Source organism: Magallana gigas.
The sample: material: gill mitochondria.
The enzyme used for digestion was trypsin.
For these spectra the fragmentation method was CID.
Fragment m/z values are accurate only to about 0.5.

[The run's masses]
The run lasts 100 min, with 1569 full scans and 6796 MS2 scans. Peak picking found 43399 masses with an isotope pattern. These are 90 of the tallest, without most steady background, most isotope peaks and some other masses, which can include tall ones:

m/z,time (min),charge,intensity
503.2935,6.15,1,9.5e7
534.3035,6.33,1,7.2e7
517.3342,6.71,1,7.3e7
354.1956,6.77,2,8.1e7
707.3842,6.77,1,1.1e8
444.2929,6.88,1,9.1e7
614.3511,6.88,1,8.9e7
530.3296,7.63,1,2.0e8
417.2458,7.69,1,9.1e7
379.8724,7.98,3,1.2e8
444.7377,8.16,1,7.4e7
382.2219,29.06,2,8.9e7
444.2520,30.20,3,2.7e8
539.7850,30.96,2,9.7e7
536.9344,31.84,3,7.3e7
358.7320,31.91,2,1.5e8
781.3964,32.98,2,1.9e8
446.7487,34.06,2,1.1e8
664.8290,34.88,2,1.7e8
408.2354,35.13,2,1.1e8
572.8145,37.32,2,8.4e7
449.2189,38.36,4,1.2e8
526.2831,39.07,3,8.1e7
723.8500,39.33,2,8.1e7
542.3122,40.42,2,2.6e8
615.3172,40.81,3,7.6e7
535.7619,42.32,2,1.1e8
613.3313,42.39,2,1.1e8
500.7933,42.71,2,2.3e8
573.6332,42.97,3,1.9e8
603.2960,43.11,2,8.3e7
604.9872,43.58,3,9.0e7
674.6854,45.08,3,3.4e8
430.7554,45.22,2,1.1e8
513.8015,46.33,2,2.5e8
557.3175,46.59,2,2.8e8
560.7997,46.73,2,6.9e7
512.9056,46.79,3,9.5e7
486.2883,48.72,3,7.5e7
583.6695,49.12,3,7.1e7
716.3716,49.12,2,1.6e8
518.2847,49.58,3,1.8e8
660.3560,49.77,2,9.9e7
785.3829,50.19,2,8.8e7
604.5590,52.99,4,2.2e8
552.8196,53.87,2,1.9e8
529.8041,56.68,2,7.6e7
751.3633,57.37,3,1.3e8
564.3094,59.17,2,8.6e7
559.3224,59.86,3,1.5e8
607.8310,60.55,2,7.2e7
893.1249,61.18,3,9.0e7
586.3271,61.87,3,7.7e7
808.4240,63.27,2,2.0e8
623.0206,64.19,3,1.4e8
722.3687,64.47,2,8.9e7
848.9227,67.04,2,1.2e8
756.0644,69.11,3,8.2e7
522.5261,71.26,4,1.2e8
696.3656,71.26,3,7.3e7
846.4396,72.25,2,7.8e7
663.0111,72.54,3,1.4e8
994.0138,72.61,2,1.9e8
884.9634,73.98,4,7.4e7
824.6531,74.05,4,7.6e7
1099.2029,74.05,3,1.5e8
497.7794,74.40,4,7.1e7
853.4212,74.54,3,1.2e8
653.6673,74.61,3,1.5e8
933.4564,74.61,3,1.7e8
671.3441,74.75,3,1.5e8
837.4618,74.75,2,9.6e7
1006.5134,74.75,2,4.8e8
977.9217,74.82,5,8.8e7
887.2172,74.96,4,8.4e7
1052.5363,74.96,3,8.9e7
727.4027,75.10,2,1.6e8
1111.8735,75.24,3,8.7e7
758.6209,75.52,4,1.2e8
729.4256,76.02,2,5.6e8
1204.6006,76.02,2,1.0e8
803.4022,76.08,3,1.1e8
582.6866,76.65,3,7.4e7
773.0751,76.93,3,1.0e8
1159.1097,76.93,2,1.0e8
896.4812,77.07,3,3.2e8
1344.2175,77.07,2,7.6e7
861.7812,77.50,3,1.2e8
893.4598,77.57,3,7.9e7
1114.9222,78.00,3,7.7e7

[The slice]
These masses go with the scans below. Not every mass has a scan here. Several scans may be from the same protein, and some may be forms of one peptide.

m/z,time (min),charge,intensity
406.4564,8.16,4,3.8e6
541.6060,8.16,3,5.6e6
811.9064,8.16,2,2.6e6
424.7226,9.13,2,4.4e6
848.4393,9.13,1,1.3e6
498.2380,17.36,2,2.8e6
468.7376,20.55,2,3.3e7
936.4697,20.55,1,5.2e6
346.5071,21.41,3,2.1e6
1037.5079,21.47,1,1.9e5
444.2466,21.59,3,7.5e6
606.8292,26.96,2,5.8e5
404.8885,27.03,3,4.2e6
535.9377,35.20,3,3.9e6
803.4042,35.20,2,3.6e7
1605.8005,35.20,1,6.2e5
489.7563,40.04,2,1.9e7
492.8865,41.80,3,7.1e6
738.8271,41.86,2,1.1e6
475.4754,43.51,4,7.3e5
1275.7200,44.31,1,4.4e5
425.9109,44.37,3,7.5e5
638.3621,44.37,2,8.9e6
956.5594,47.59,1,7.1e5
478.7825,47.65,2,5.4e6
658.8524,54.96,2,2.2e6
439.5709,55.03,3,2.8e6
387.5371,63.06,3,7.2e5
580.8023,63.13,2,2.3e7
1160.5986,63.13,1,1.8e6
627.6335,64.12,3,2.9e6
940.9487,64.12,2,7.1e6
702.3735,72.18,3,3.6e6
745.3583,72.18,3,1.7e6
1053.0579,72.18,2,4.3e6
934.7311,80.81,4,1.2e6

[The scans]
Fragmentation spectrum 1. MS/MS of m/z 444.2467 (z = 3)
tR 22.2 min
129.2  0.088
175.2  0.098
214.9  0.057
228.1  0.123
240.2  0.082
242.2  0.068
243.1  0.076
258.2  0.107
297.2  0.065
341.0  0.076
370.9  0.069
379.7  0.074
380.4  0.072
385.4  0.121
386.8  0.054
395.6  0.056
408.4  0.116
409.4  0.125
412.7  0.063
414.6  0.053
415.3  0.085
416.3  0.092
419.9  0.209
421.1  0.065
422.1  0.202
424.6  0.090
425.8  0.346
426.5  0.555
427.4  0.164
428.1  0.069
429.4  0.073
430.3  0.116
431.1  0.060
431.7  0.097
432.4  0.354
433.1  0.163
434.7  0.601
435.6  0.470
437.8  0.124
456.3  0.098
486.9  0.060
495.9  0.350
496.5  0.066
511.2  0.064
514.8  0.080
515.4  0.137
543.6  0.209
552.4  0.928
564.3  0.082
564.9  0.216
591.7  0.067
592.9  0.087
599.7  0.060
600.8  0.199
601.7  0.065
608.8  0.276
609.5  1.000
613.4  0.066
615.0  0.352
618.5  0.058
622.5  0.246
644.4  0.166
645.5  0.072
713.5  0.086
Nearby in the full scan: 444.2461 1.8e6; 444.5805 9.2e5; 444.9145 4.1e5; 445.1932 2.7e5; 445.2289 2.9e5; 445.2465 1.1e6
Putative peptide: INLLHEGNHVGK, 0.98
From: Glycosyl transferase CAP10 domain-containing protein (A0A8W8JUZ7, Magallana gigas)
Peak identities: 609.5 y11++, 552.4 y10++, 495.9 y9++, 228.1 b2+, 129.2 y1-H2O+, 592.9 b11++, 564.3 b10++, 514.8 b9++

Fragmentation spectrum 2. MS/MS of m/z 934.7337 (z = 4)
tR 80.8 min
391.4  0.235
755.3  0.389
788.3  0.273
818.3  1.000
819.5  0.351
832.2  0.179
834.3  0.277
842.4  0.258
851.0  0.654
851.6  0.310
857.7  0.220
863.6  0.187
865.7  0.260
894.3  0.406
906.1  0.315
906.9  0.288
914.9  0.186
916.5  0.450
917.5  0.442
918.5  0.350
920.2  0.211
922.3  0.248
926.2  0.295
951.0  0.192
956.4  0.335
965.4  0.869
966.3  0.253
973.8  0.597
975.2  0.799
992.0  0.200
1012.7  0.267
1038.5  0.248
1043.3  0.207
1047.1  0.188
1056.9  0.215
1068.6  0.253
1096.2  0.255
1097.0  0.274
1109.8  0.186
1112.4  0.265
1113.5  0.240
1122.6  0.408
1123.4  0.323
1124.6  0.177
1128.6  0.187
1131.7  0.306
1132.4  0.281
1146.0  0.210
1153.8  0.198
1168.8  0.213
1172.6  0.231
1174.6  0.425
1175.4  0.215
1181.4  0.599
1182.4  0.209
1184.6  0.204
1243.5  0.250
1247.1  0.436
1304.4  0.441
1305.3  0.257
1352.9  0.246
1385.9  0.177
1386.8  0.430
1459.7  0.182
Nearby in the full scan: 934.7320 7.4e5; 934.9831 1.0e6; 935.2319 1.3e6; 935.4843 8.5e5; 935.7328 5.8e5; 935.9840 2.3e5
Putative peptide: TIDVDAIVNVIDSAEKFVYVAVMDYFPTTQFPK, 0.90
From: PLD phosphodiesterase domain-containing protein (A0A8W8I7W1, Magallana gigas)
Peak identities: 818.3 y7+, 965.4 y8+, 1181.4 b22++, 1247.1 b23++, 1174.6 y31+++, 819.5 y7+ iso1, 1132.4 b21++, 1097.0 b20++, 842.4 b16++, 966.3 y8+ iso1, 1243.5 y10+, 391.4 y3+, 1172.6 b22-H2O++, 1153.8 b11+, 1047.1 b19++, 1128.6 y9+, 1459.7 b26++

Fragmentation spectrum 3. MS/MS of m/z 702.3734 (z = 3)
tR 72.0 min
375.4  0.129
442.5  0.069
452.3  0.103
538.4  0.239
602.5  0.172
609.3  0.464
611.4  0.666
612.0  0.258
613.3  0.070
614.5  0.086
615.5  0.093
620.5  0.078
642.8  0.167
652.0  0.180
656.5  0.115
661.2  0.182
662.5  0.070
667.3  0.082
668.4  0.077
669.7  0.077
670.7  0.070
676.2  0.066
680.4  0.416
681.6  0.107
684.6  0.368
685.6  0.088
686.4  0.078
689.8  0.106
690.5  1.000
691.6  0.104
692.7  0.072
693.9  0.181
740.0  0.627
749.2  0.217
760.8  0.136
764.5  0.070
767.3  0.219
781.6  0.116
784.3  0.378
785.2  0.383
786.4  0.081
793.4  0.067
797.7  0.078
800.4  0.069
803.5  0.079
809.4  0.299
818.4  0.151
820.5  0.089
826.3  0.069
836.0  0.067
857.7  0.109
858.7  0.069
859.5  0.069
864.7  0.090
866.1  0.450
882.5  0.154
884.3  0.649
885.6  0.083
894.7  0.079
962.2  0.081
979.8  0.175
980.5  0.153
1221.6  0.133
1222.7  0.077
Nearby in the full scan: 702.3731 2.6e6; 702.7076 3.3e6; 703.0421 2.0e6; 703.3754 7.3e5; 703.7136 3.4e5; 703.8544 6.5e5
Putative peptide: EVAGLDTVVPLETTAAYDIK, 0.99
From: Propionyl-CoA carboxylase beta chain, mitochondrial (CGI_10018049, K1RNB5, Magallana gigas)
Peak identities: 611.4 y11++, 884.3 b9+, 740.0 b15-H2O++, 609.3 y5+, 866.1 b17++, 680.4 y6+, 784.3 b16++, 538.4 y4+, 767.3 b8-H2O+, 749.2 b15++, 661.2 y12++, 652.0 y12-H2O++, 882.5 y8+, 818.4 y15++, 760.8 y14++, 1221.6 y11+, 375.4 y3+, 781.6 y7+, 681.6 y6+ iso1, 452.3 b5-H2O+, 1222.7 y11+ iso1, 764.5 y7-NH3+, 662.5 y6-H2O+

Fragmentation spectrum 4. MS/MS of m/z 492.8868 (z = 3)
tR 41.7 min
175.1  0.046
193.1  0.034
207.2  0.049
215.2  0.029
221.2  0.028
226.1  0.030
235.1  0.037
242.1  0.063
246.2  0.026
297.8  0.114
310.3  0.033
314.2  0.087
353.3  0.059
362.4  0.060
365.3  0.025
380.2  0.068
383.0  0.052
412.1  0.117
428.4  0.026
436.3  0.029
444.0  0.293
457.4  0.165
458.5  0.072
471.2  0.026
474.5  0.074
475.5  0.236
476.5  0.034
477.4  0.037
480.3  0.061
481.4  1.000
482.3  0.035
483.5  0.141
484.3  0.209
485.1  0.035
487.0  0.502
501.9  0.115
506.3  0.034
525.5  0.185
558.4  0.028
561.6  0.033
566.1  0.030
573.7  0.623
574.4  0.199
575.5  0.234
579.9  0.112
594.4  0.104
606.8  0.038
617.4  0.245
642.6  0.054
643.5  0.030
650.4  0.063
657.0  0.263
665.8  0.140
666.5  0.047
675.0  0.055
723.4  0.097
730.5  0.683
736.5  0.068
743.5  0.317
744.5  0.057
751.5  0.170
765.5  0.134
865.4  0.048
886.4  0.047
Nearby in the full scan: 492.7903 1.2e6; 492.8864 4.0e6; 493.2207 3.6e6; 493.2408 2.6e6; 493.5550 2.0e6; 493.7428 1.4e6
Putative peptide: QDSPYYEHFYK, 0.99
From: Glycosyl transferase CAP10 domain-containing protein (A0A8W8JUZ7, Magallana gigas)
Peak identities: 573.7 y8++, 487.0 precursor-H2O+++, 444.0 y6++, 657.0 b10-H2O++, 617.4 y9++, 575.5 b9-H2O++, 525.5 y7++, 457.4 y3+, 665.8 b10++ or y10-H2O++, 412.1 y9+++, 501.9 b8-H2O++, 297.8 y4++, 594.4 y4+, 723.4 y5+, 314.2 b3-NH3+, 362.4 y5++, 675.0 y10++, 886.4 y6+, 310.3 y2+, 226.1 b2-H2O+, 428.4 b4+

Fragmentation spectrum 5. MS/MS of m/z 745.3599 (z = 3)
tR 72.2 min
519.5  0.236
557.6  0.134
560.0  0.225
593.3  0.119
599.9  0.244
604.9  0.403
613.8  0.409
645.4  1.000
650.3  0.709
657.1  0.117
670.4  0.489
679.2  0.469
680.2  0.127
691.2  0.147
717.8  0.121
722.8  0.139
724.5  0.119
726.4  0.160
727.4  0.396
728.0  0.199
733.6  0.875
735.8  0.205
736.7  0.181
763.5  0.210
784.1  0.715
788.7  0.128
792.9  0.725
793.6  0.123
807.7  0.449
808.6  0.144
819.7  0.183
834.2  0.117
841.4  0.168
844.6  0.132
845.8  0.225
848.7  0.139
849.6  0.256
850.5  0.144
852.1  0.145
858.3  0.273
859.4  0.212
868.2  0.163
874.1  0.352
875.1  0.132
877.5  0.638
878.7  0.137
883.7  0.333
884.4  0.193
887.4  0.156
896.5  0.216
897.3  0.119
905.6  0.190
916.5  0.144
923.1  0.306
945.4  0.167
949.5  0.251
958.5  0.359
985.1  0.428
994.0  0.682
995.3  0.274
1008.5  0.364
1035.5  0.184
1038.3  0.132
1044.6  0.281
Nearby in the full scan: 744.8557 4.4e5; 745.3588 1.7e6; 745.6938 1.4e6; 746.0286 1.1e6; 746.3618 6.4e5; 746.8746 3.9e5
Putative peptide: AGSPSHPSTFSGLMNLMEAATK, 0.99
From: PLD phosphodiesterase domain-containing protein (A0A8W8I7W1, Magallana gigas)
Peak identities: 792.9 b16++, 650.3 y6+, 994.0 b20++, 877.5 y8+, 679.2 b14++, 613.8 b13++, 1008.5 y9+, 958.5 b19++, 923.1 b18++, 1044.6 b21++ or y20-H2O++, 849.6 y16++ or b17-H2O++, 763.5 y7+, 557.6 b12++

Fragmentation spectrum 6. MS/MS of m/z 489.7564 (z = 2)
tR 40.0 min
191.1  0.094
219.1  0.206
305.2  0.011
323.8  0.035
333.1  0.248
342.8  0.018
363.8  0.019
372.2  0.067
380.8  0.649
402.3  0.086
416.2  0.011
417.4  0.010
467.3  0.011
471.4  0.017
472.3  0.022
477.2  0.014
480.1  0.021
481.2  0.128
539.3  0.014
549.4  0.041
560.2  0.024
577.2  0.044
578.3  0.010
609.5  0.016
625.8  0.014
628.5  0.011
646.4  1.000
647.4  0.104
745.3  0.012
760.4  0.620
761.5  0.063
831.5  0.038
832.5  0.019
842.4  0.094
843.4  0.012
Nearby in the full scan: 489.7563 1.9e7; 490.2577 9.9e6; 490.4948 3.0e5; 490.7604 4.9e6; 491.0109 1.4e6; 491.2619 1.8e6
Putative peptide: FANPFPASK, 0.99
From: Propionyl-CoA carboxylase beta chain, mitochondrial (CGI_10018049, K1RNB5, Magallana gigas)
Peak identities: 646.4 y6+, 380.8 y7++, 760.4 y7+, 333.1 b3+, 219.1 b2+, 647.4 y6+ iso1, 191.1 a2+, 402.3 y4+, 761.5 y7+ iso1, 577.2 b5+, 549.4 y5+, 831.5 y8+, 323.8 y6++, 560.2 b5-NH3+, 578.3 b5+ iso1

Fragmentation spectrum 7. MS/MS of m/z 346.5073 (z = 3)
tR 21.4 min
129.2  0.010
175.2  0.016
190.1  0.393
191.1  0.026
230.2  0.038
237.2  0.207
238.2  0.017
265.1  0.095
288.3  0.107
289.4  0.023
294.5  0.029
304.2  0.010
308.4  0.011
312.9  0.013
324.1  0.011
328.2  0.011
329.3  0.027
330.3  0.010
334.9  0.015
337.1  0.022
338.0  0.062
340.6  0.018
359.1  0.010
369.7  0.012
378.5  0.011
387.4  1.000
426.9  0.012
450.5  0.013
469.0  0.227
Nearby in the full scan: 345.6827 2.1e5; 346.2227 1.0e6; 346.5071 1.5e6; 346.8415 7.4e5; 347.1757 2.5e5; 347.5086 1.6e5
Putative peptide: TYGEHVGFK, 0.99
From: Glycosyl transferase CAP10 domain-containing protein (A0A8W8JUZ7, Magallana gigas)
Peak identities: 387.4 y7++, 469.0 y8++, 237.2 a2+, 265.1 b2+

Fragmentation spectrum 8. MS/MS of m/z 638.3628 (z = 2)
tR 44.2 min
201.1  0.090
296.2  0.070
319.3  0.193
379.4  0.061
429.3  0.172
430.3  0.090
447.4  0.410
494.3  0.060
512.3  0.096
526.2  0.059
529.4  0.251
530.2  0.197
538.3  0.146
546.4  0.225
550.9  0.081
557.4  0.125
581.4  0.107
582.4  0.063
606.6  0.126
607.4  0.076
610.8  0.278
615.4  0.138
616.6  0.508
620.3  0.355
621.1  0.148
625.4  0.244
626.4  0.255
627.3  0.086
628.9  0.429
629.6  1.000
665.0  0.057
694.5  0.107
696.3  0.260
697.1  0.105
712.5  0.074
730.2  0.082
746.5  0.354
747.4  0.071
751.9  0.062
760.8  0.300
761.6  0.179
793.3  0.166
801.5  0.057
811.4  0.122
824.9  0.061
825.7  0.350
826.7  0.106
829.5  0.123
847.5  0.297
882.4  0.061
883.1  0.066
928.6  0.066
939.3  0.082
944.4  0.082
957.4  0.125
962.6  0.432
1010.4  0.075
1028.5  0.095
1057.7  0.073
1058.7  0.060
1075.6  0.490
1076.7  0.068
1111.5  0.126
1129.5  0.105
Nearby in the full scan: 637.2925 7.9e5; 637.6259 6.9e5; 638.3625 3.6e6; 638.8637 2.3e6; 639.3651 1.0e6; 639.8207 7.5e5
Putative peptide: VTLDTLSVQATK, 0.99
From: Glycosyl transferase CAP10 domain-containing protein (A0A8W8JUZ7, Magallana gigas)
Peak identities: 629.6 precursor-H2O++, 1075.6 y10+, 962.6 y9+, 447.4 y4+, 746.5 y7+, 847.5 y8+, 529.4 y5-NH3+ or y10-H2O++, 625.4 b6-H2O+, 546.4 y5+, 319.3 y3+, 429.3 b4+, 538.3 y10++, 615.4 y6-H2O+ or a6+, 829.5 b8+, 512.3 b5-H2O+, 1028.5 b10+, 201.1 b2+, 712.5 b7-H2O+, 1057.7 y10-H2O+, 747.4 y7+ iso1, 296.2 b3-H2O+, 1076.7 y10+ iso1, 801.5 a8+

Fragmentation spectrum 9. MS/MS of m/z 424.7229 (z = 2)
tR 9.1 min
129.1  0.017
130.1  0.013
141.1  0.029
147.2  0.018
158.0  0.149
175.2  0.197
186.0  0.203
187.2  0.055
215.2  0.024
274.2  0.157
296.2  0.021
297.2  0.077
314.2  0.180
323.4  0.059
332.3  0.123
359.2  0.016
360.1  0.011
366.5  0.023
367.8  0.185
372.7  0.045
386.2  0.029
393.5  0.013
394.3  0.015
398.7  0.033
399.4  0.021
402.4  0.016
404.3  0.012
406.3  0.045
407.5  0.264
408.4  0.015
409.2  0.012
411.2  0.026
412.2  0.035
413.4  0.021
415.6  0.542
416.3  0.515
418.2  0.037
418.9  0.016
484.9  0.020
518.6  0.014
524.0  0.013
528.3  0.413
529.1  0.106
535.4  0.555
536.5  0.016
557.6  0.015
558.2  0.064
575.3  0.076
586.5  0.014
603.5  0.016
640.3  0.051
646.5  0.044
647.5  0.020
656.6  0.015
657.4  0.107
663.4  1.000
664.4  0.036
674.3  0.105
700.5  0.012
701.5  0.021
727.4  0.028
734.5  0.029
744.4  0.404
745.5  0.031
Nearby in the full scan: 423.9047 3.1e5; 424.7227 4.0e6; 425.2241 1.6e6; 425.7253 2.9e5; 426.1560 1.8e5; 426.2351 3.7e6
Putative peptide: NAQNFVR, 0.98
From: Glycosyl transferase CAP10 domain-containing protein (A0A8W8JUZ7, Magallana gigas)
Peak identities: 663.4 y5+, 535.4 y4+, 415.6 precursor-H2O++, 186.0 b2+, 175.2 y1+, 367.8 y6++, 314.2 b3+, 274.2 y2+, 158.0 a2+ or y1-NH3+, 332.3 y5++, 657.4 b6-NH3+, 674.3 b6+, 297.2 b3-NH3+, 575.3 b5+, 558.2 b5-NH3+, 664.4 y5+ iso1, 734.5 y6+, 411.2 b4-NH3+, 296.2 b3-H2O+, 536.5 y4+ iso1

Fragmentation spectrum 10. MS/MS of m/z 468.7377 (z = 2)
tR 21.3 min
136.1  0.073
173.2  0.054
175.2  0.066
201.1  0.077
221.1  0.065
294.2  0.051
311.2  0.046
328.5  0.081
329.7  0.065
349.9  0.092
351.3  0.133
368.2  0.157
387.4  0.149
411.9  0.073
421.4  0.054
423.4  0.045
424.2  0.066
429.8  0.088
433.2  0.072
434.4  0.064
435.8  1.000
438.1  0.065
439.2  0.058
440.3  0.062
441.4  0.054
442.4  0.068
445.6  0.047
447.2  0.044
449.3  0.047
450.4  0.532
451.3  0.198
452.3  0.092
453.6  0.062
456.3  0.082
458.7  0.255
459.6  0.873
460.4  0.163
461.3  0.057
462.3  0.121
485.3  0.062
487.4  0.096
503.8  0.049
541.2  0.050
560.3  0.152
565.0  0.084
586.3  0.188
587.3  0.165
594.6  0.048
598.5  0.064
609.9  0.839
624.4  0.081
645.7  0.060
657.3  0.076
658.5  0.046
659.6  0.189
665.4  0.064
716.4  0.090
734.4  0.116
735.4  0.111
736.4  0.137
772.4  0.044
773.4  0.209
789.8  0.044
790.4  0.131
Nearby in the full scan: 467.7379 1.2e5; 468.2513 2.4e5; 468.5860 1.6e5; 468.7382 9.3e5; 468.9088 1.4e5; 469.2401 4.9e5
Putative peptide: YGEHVGFK, 0.90
From: Glycosyl transferase CAP10 domain-containing protein (A0A8W8JUZ7, Magallana gigas)
Peak identities: 459.6 precursor-H2O++, 450.4 y4+, 773.4 y7+, 451.3 y4+ iso1, 586.3 b5+, 387.4 y7++, 351.3 y3+, 790.4 b7+, 487.4 b4+, 349.9 y6-H2O++ or b3+, 716.4 y6+, 433.2 y4-NH3+, 221.1 b2+, 294.2 y2+, 772.4 b7-H2O+

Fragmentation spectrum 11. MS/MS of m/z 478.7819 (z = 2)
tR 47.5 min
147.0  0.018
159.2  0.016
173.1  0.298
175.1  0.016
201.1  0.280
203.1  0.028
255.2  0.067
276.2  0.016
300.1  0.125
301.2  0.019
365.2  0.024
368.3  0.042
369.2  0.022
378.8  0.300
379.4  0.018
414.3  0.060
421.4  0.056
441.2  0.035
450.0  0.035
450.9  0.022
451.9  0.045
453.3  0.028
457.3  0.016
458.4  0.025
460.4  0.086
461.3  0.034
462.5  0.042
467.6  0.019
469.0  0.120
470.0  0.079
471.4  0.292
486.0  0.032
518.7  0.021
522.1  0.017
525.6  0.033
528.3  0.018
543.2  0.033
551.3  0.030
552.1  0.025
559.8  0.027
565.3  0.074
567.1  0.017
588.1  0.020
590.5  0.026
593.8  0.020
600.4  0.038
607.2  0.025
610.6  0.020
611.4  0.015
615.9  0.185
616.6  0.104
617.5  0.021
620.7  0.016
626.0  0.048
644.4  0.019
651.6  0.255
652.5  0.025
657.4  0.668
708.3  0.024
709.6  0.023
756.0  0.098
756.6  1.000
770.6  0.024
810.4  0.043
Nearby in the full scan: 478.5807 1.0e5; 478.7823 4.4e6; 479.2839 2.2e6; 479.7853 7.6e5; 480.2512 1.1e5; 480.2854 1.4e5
Putative peptide: SIVWGPGLK, 0.98
From: Glycosyl transferase CAP10 domain-containing protein (A0A8W8JUZ7, Magallana gigas)
Peak identities: 756.6 y7+, 657.4 y6+, 378.8 y7++, 173.1 a2+, 471.4 y5+, 201.1 b2+, 300.1 b3+, 414.3 y4+, 810.4 b8+, 543.2 b5+

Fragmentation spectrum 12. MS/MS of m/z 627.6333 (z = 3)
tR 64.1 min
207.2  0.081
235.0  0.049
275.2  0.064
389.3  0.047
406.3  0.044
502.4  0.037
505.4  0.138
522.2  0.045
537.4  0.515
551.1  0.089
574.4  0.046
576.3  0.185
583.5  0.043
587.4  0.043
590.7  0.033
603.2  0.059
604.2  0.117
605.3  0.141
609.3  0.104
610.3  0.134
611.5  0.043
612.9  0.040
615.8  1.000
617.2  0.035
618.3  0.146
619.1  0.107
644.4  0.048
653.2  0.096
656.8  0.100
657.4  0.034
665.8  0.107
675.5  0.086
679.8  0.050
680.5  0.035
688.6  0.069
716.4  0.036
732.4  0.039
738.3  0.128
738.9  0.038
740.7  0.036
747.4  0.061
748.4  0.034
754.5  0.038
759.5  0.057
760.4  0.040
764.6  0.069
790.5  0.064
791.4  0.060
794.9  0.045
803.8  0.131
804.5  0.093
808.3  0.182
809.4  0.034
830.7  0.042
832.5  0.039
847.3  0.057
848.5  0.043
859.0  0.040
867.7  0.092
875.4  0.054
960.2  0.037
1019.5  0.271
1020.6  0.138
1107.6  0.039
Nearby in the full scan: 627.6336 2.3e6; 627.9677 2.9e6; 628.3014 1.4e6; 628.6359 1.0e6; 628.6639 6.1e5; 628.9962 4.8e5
Putative peptide: GDTNYAWPTAEVAVMGAK, 0.99
From: Propionyl-CoA carboxylase beta chain, mitochondrial (CGI_10018049, K1RNB5, Magallana gigas)
Peak identities: 537.4 y11++, 576.3 y6+, 808.3 b7+, 605.3 b6-NH3+, 505.4 y5+, 803.8 b15++, 738.3 b14++ or y14-H2O++, 604.2 b6-H2O+ or b11++, 665.8 y13++, 653.2 b12++, 804.5 y8+ or y15++, 551.1 b5+, 675.5 y7+, 275.2 y3+, 747.4 y14++, 679.8 b13-H2O++, 644.4 b12-H2O++, 406.3 y4+, 832.5 b16++, 809.4 b7+ iso1

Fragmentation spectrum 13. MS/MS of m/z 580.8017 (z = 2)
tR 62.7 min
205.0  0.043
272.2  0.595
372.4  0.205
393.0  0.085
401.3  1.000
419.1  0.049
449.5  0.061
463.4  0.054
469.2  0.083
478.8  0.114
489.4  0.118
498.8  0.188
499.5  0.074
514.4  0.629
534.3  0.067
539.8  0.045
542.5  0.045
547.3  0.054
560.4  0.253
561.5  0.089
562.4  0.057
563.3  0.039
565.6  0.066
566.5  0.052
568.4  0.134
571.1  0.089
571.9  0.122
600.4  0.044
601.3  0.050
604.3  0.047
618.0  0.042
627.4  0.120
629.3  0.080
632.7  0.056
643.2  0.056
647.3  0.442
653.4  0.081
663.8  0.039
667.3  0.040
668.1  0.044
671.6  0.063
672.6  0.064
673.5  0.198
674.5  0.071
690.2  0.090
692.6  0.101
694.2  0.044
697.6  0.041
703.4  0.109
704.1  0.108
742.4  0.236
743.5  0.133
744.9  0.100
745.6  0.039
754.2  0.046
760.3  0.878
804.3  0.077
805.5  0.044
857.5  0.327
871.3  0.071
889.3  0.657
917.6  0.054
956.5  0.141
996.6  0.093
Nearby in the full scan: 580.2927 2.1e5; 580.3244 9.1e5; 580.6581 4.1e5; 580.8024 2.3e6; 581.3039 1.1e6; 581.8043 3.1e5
Putative peptide: GFVDDIIEPR, 0.99
From: Propionyl-CoA carboxylase beta chain, mitochondrial (CGI_10018049, K1RNB5, Magallana gigas)
Peak identities: 401.3 y3+, 760.3 b7+, 889.3 b8+, 514.4 y4+, 272.2 y2+, 647.3 b6+, 857.5 y7+, 742.4 y6+, 956.5 y8+, 743.5 y6+ iso1, 571.9 precursor-H2O++, 627.4 y5+, 478.8 y8++, 629.3 b6-H2O+, 871.3 b8-H2O+, 534.3 b5+, 419.1 b4+, 205.0 b2+

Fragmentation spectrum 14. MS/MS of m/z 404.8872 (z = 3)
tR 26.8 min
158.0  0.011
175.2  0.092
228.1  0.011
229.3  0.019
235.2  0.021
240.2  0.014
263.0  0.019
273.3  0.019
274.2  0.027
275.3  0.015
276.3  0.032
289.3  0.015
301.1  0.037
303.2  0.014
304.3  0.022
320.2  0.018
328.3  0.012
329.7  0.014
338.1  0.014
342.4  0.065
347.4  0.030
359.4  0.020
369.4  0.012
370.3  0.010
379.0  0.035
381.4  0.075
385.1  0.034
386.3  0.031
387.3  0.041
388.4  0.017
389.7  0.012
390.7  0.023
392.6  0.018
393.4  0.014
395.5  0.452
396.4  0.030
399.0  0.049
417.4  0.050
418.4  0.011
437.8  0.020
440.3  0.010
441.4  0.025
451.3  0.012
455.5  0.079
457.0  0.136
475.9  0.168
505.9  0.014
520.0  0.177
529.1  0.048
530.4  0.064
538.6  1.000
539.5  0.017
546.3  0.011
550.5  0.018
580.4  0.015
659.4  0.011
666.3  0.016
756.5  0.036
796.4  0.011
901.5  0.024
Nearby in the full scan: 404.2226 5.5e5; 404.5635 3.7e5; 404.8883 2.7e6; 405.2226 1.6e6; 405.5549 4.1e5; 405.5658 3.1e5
Putative peptide: HYRPELLER, 0.99
From: NADH dehydrogenase [ubiquinone] flavoprotein 1, mitochondrial (CGI_10024081, K1QFP5, Magallana gigas)
Peak identities: 538.6 y8++, 520.0 b8++, 457.0 y7++, 175.2 y1+, 455.5 b7++, 342.4 b5++, 530.4 y4+, 417.4 y3+, 301.1 b2+, 756.5 y6+, 379.0 y6++, 304.3 y2+, 418.4 y3+ iso1

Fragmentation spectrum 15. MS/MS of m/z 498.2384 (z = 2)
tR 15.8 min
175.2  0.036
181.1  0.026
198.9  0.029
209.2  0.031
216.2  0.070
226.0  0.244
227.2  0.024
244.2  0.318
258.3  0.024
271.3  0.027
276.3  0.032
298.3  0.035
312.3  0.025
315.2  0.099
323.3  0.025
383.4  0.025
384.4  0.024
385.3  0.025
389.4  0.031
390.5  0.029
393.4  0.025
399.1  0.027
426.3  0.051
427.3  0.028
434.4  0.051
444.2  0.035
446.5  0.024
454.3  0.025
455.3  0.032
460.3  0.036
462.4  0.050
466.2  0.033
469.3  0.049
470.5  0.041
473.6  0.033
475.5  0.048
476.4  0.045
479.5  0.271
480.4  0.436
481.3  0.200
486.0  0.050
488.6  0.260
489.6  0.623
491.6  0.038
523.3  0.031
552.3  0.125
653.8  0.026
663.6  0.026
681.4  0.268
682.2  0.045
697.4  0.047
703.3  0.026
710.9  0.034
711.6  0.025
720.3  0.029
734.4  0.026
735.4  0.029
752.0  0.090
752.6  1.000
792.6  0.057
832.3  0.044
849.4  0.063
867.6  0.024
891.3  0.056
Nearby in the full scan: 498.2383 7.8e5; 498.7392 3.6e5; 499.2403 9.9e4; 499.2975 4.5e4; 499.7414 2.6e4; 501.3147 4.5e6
Putative peptide: NEAEYIEK, 0.99
From: Propionyl-CoA carboxylase beta chain, mitochondrial (CGI_10018049, K1RNB5, Magallana gigas)
Peak identities: 752.6 y6+, 489.6 precursor-H2O++, 244.2 b2+, 681.4 y5+, 226.0 b2-H2O+, 552.3 y4+, 315.2 b3+, 216.2 a2+, 849.4 b7+, 426.3 b4-H2O+, 832.3 b7-NH3+, 444.2 b4+, 276.3 y2+, 389.4 y3+, 720.3 b6+, 735.4 y6-NH3+, 734.4 y6-H2O+

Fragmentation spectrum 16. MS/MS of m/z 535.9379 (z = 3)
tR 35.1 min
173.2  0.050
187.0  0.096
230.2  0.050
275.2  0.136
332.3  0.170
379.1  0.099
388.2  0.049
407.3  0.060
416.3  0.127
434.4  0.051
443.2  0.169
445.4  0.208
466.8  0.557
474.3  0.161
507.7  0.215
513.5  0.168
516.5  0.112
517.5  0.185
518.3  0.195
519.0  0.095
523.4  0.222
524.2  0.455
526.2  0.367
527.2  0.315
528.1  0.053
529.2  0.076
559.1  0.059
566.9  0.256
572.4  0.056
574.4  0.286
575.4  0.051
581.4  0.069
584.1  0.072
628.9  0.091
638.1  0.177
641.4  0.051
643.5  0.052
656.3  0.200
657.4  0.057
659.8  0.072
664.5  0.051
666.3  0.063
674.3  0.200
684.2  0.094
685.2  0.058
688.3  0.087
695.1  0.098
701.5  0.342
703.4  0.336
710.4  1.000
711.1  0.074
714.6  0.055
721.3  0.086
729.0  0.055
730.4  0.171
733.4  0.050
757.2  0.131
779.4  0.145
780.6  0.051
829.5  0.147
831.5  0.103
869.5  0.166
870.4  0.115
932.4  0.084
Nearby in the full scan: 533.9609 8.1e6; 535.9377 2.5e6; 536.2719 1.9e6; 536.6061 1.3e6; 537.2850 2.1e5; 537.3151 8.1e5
Putative peptide: SVTGETVTQEELGGAK, 0.99
From: Propionyl-CoA carboxylase beta chain, mitochondrial (CGI_10018049, K1RNB5, Magallana gigas)
Peak identities: 710.4 y14++, 466.8 y9++, 701.5 y14-H2O++, 703.4 y7+, 574.4 y6+, 566.9 y11++, 445.4 y5+, 656.3 b7-H2O+, 674.3 b7+, 638.1 b12++, 730.4 b15++, 332.3 y4+, 474.3 b5+, 275.2 y3+, 416.3 y8++, 516.5 y10++, 831.5 y8+, 695.1 b14++, 187.0 b2+, 628.9 b12-H2O++, 932.4 y9+, 659.8 y13++, 581.4 b11++, 666.3 b13++, 407.3 y8-H2O++, 572.4 b11-H2O++, 388.2 b8++

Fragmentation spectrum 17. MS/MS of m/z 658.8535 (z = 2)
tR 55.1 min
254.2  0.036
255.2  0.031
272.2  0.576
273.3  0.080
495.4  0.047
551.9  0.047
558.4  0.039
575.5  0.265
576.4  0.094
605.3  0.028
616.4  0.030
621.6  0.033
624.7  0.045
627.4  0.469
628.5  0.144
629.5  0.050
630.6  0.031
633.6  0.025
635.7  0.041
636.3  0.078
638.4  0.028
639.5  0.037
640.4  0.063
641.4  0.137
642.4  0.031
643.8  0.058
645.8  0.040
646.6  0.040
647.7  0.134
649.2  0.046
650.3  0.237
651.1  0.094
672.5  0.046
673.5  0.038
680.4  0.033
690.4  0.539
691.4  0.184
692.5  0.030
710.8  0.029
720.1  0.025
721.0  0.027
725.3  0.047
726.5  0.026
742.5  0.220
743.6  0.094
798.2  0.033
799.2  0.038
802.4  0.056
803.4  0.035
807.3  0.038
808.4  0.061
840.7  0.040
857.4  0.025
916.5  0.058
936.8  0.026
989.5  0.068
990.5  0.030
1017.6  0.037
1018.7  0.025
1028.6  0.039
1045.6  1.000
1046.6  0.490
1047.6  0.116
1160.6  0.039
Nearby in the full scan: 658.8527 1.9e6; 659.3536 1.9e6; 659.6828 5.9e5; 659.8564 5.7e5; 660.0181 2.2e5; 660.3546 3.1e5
Against scan 13, the neutral mass is about 156.10 Da heavier. Shared peaks include scan 13's y2+, y5+, y6+ and y7+. Shifted by that mass: that scan's b4+ to 575.5 (b5+ here), b5+ to 690.4 (b6+ here), b6+ to 803.4 (b7+ here), b7+ to 916.5 (b8+ here), b8+ to 1045.6 (b9+ here).
Putative peptide: RGFVDDIIEPR, 0.99
From: Propionyl-CoA carboxylase beta chain, mitochondrial (CGI_10018049, K1RNB5, Magallana gigas)
Peak identities: 1045.6 b9+, 272.2 y2+, 690.4 b6+, 1046.6 b9+ iso1, 627.4 y5+, 575.5 b5+, 742.5 y6+, 691.4 b6+ iso1, 628.5 y5+ iso1, 576.4 b5+ iso1, 743.6 y6+ iso1, 916.5 b8+, 1028.6 b9-NH3+, 558.4 b5-NH3+, 1160.6 y10+, 1017.6 a9+, 254.2 y2-H2O+, 803.4 b7+, 857.4 y7+

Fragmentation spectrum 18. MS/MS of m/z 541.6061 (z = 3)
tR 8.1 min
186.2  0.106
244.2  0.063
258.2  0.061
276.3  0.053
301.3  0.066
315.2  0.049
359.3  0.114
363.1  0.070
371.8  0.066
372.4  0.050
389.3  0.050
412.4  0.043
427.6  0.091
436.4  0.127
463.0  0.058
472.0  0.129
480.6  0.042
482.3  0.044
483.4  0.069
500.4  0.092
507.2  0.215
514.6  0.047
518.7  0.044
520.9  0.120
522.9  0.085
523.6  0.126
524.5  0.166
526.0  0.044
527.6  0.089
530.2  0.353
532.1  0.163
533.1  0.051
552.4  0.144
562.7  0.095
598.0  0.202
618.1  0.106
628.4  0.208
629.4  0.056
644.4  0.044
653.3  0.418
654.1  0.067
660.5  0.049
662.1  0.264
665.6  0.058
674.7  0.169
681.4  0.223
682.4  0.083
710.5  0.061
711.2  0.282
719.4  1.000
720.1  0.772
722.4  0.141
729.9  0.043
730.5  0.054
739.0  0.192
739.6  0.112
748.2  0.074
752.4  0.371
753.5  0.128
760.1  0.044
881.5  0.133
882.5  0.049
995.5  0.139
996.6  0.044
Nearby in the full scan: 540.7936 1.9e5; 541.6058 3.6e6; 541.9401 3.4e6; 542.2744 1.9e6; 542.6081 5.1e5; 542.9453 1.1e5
Relative to scan 15, the neutral mass is about 627.33 Da heavier. The peaks in common include that scan's y2+, y3+, y4+, y5+ and y6+.
Putative peptide: GKDQAKNEAEYIEK, 0.99
From: Propionyl-CoA carboxylase beta chain, mitochondrial (CGI_10018049, K1RNB5, Magallana gigas)
Peak identities: 719.4 y12++, 752.4 y6+, 662.1 y11++, 681.4 y5+, 628.4 b6+, 598.0 y10++, 739.0 b13++, 674.7 b12++, 552.4 y4+, 995.5 y8+, 881.5 y7+, 472.0 b9++, 753.5 y6+ iso1, 436.4 b8++, 618.1 b11++, 186.2 b2+, 562.7 y9++, 500.4 b5+, 522.9 y13+++, 682.4 y5+ iso1, 301.3 b3+, 371.8 b7++, 258.2 y2-H2O+, 710.5 y12-H2O++, 629.4 b6+ iso1, 276.3 y2+, 389.3 y3+, 882.5 y7+ iso1, 996.6 y8+ iso1, 482.3 b5-H2O+, 729.9 b13-H2O++

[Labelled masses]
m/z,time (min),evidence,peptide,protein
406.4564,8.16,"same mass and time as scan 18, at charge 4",GKDQAKNEAEYIEK,"Propionyl-CoA carboxylase beta chain, mitochondrial (K1RNB5)"
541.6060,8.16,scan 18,GKDQAKNEAEYIEK,"Propionyl-CoA carboxylase beta chain, mitochondrial (K1RNB5)"
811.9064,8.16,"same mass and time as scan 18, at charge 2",GKDQAKNEAEYIEK,"Propionyl-CoA carboxylase beta chain, mitochondrial (K1RNB5)"
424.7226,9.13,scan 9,NAQNFVR,Glycosyl transferase CAP10 domain-containing protein (A0A8W8JUZ7)
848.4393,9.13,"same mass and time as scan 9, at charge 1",NAQNFVR,Glycosyl transferase CAP10 domain-containing protein (A0A8W8JUZ7)
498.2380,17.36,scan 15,NEAEYIEK,"Propionyl-CoA carboxylase beta chain, mitochondrial (K1RNB5)"
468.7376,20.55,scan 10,YGEHVGFK,Glycosyl transferase CAP10 domain-containing protein (A0A8W8JUZ7)
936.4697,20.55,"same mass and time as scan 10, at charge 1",YGEHVGFK,Glycosyl transferase CAP10 domain-containing protein (A0A8W8JUZ7)
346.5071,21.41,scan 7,TYGEHVGFK,Glycosyl transferase CAP10 domain-containing protein (A0A8W8JUZ7)
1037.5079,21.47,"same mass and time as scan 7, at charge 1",TYGEHVGFK,Glycosyl transferase CAP10 domain-containing protein (A0A8W8JUZ7)
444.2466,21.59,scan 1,INLLHEGNHVGK,Glycosyl transferase CAP10 domain-containing protein (A0A8W8JUZ7)
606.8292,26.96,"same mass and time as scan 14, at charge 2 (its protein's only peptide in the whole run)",HYRPELLER,"NADH dehydrogenase [ubiquinone] flavoprotein 1, mitochondrial (K1QFP5) (rests on one peptide)"
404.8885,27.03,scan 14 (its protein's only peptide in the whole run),HYRPELLER,"NADH dehydrogenase [ubiquinone] flavoprotein 1, mitochondrial (K1QFP5) (rests on one peptide)"
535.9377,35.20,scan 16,SVTGETVTQEELGGAK,"Propionyl-CoA carboxylase beta chain, mitochondrial (K1RNB5)"
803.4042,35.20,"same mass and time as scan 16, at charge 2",SVTGETVTQEELGGAK,"Propionyl-CoA carboxylase beta chain, mitochondrial (K1RNB5)"
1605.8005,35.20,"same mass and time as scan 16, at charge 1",SVTGETVTQEELGGAK,"Propionyl-CoA carboxylase beta chain, mitochondrial (K1RNB5)"
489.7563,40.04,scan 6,FANPFPASK,"Propionyl-CoA carboxylase beta chain, mitochondrial (K1RNB5)"
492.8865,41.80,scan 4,QDSPYYEHFYK,Glycosyl transferase CAP10 domain-containing protein (A0A8W8JUZ7)
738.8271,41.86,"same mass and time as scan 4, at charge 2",QDSPYYEHFYK,Glycosyl transferase CAP10 domain-containing protein (A0A8W8JUZ7)
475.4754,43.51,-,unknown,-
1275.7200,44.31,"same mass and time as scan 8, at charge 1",VTLDTLSVQATK,Glycosyl transferase CAP10 domain-containing protein (A0A8W8JUZ7)
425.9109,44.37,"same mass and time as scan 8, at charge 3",VTLDTLSVQATK,Glycosyl transferase CAP10 domain-containing protein (A0A8W8JUZ7)
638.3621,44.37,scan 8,VTLDTLSVQATK,Glycosyl transferase CAP10 domain-containing protein (A0A8W8JUZ7)
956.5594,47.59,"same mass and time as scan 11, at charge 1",SIVWGPGLK,Glycosyl transferase CAP10 domain-containing protein (A0A8W8JUZ7)
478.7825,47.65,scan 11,SIVWGPGLK,Glycosyl transferase CAP10 domain-containing protein (A0A8W8JUZ7)
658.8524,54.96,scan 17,RGFVDDIIEPR,"Propionyl-CoA carboxylase beta chain, mitochondrial (K1RNB5)"
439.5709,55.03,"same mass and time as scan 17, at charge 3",RGFVDDIIEPR,"Propionyl-CoA carboxylase beta chain, mitochondrial (K1RNB5)"
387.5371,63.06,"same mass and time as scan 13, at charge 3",GFVDDIIEPR,"Propionyl-CoA carboxylase beta chain, mitochondrial (K1RNB5)"
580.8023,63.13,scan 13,GFVDDIIEPR,"Propionyl-CoA carboxylase beta chain, mitochondrial (K1RNB5)"
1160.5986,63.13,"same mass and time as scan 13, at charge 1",GFVDDIIEPR,"Propionyl-CoA carboxylase beta chain, mitochondrial (K1RNB5)"
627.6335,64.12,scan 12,GDTNYAWPTAEVAVMGAK,"Propionyl-CoA carboxylase beta chain, mitochondrial (K1RNB5)"
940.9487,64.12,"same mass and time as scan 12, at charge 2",GDTNYAWPTAEVAVMGAK,"Propionyl-CoA carboxylase beta chain, mitochondrial (K1RNB5)"
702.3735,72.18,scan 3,EVAGLDTVVPLETTAAYDIK,"Propionyl-CoA carboxylase beta chain, mitochondrial (K1RNB5)"
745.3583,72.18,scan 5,AGSPSHPSTFSGLMNLMEAATK,PLD phosphodiesterase domain-containing protein (A0A8W8I7W1)
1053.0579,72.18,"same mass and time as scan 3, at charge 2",EVAGLDTVVPLETTAAYDIK,"Propionyl-CoA carboxylase beta chain, mitochondrial (K1RNB5)"
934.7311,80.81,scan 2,TIDVDAIVNVIDSAEKFVYVAVMDYFPTTQFPK,PLD phosphodiesterase domain-containing protein (A0A8W8I7W1)

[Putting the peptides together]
- Scans 1, 4, 7, 8, 9, 10 and 11: 7 peptides of Glycosyl transferase CAP10 domain-containing protein (A0A8W8JUZ7, Magallana gigas). These scans cover residues 40-48, 120-131, 213-221, 293-304, 399-409 and 447-453 of its 514 residues.
- Scans 2 and 5: 2 peptides of PLD phosphodiesterase domain-containing protein (A0A8W8I7W1, Magallana gigas). These scans cover residues 91-112 and 300-332 of its 494 residues.
- Scans 3, 6, 12, 13, 15, 16, 17 and 18: 8 peptides of Propionyl-CoA carboxylase beta chain, mitochondrial (CGI_10018049, K1RNB5, Magallana gigas). These scans cover residues 239-254, 304-323, 455-472 and 481-514 of its 544 residues.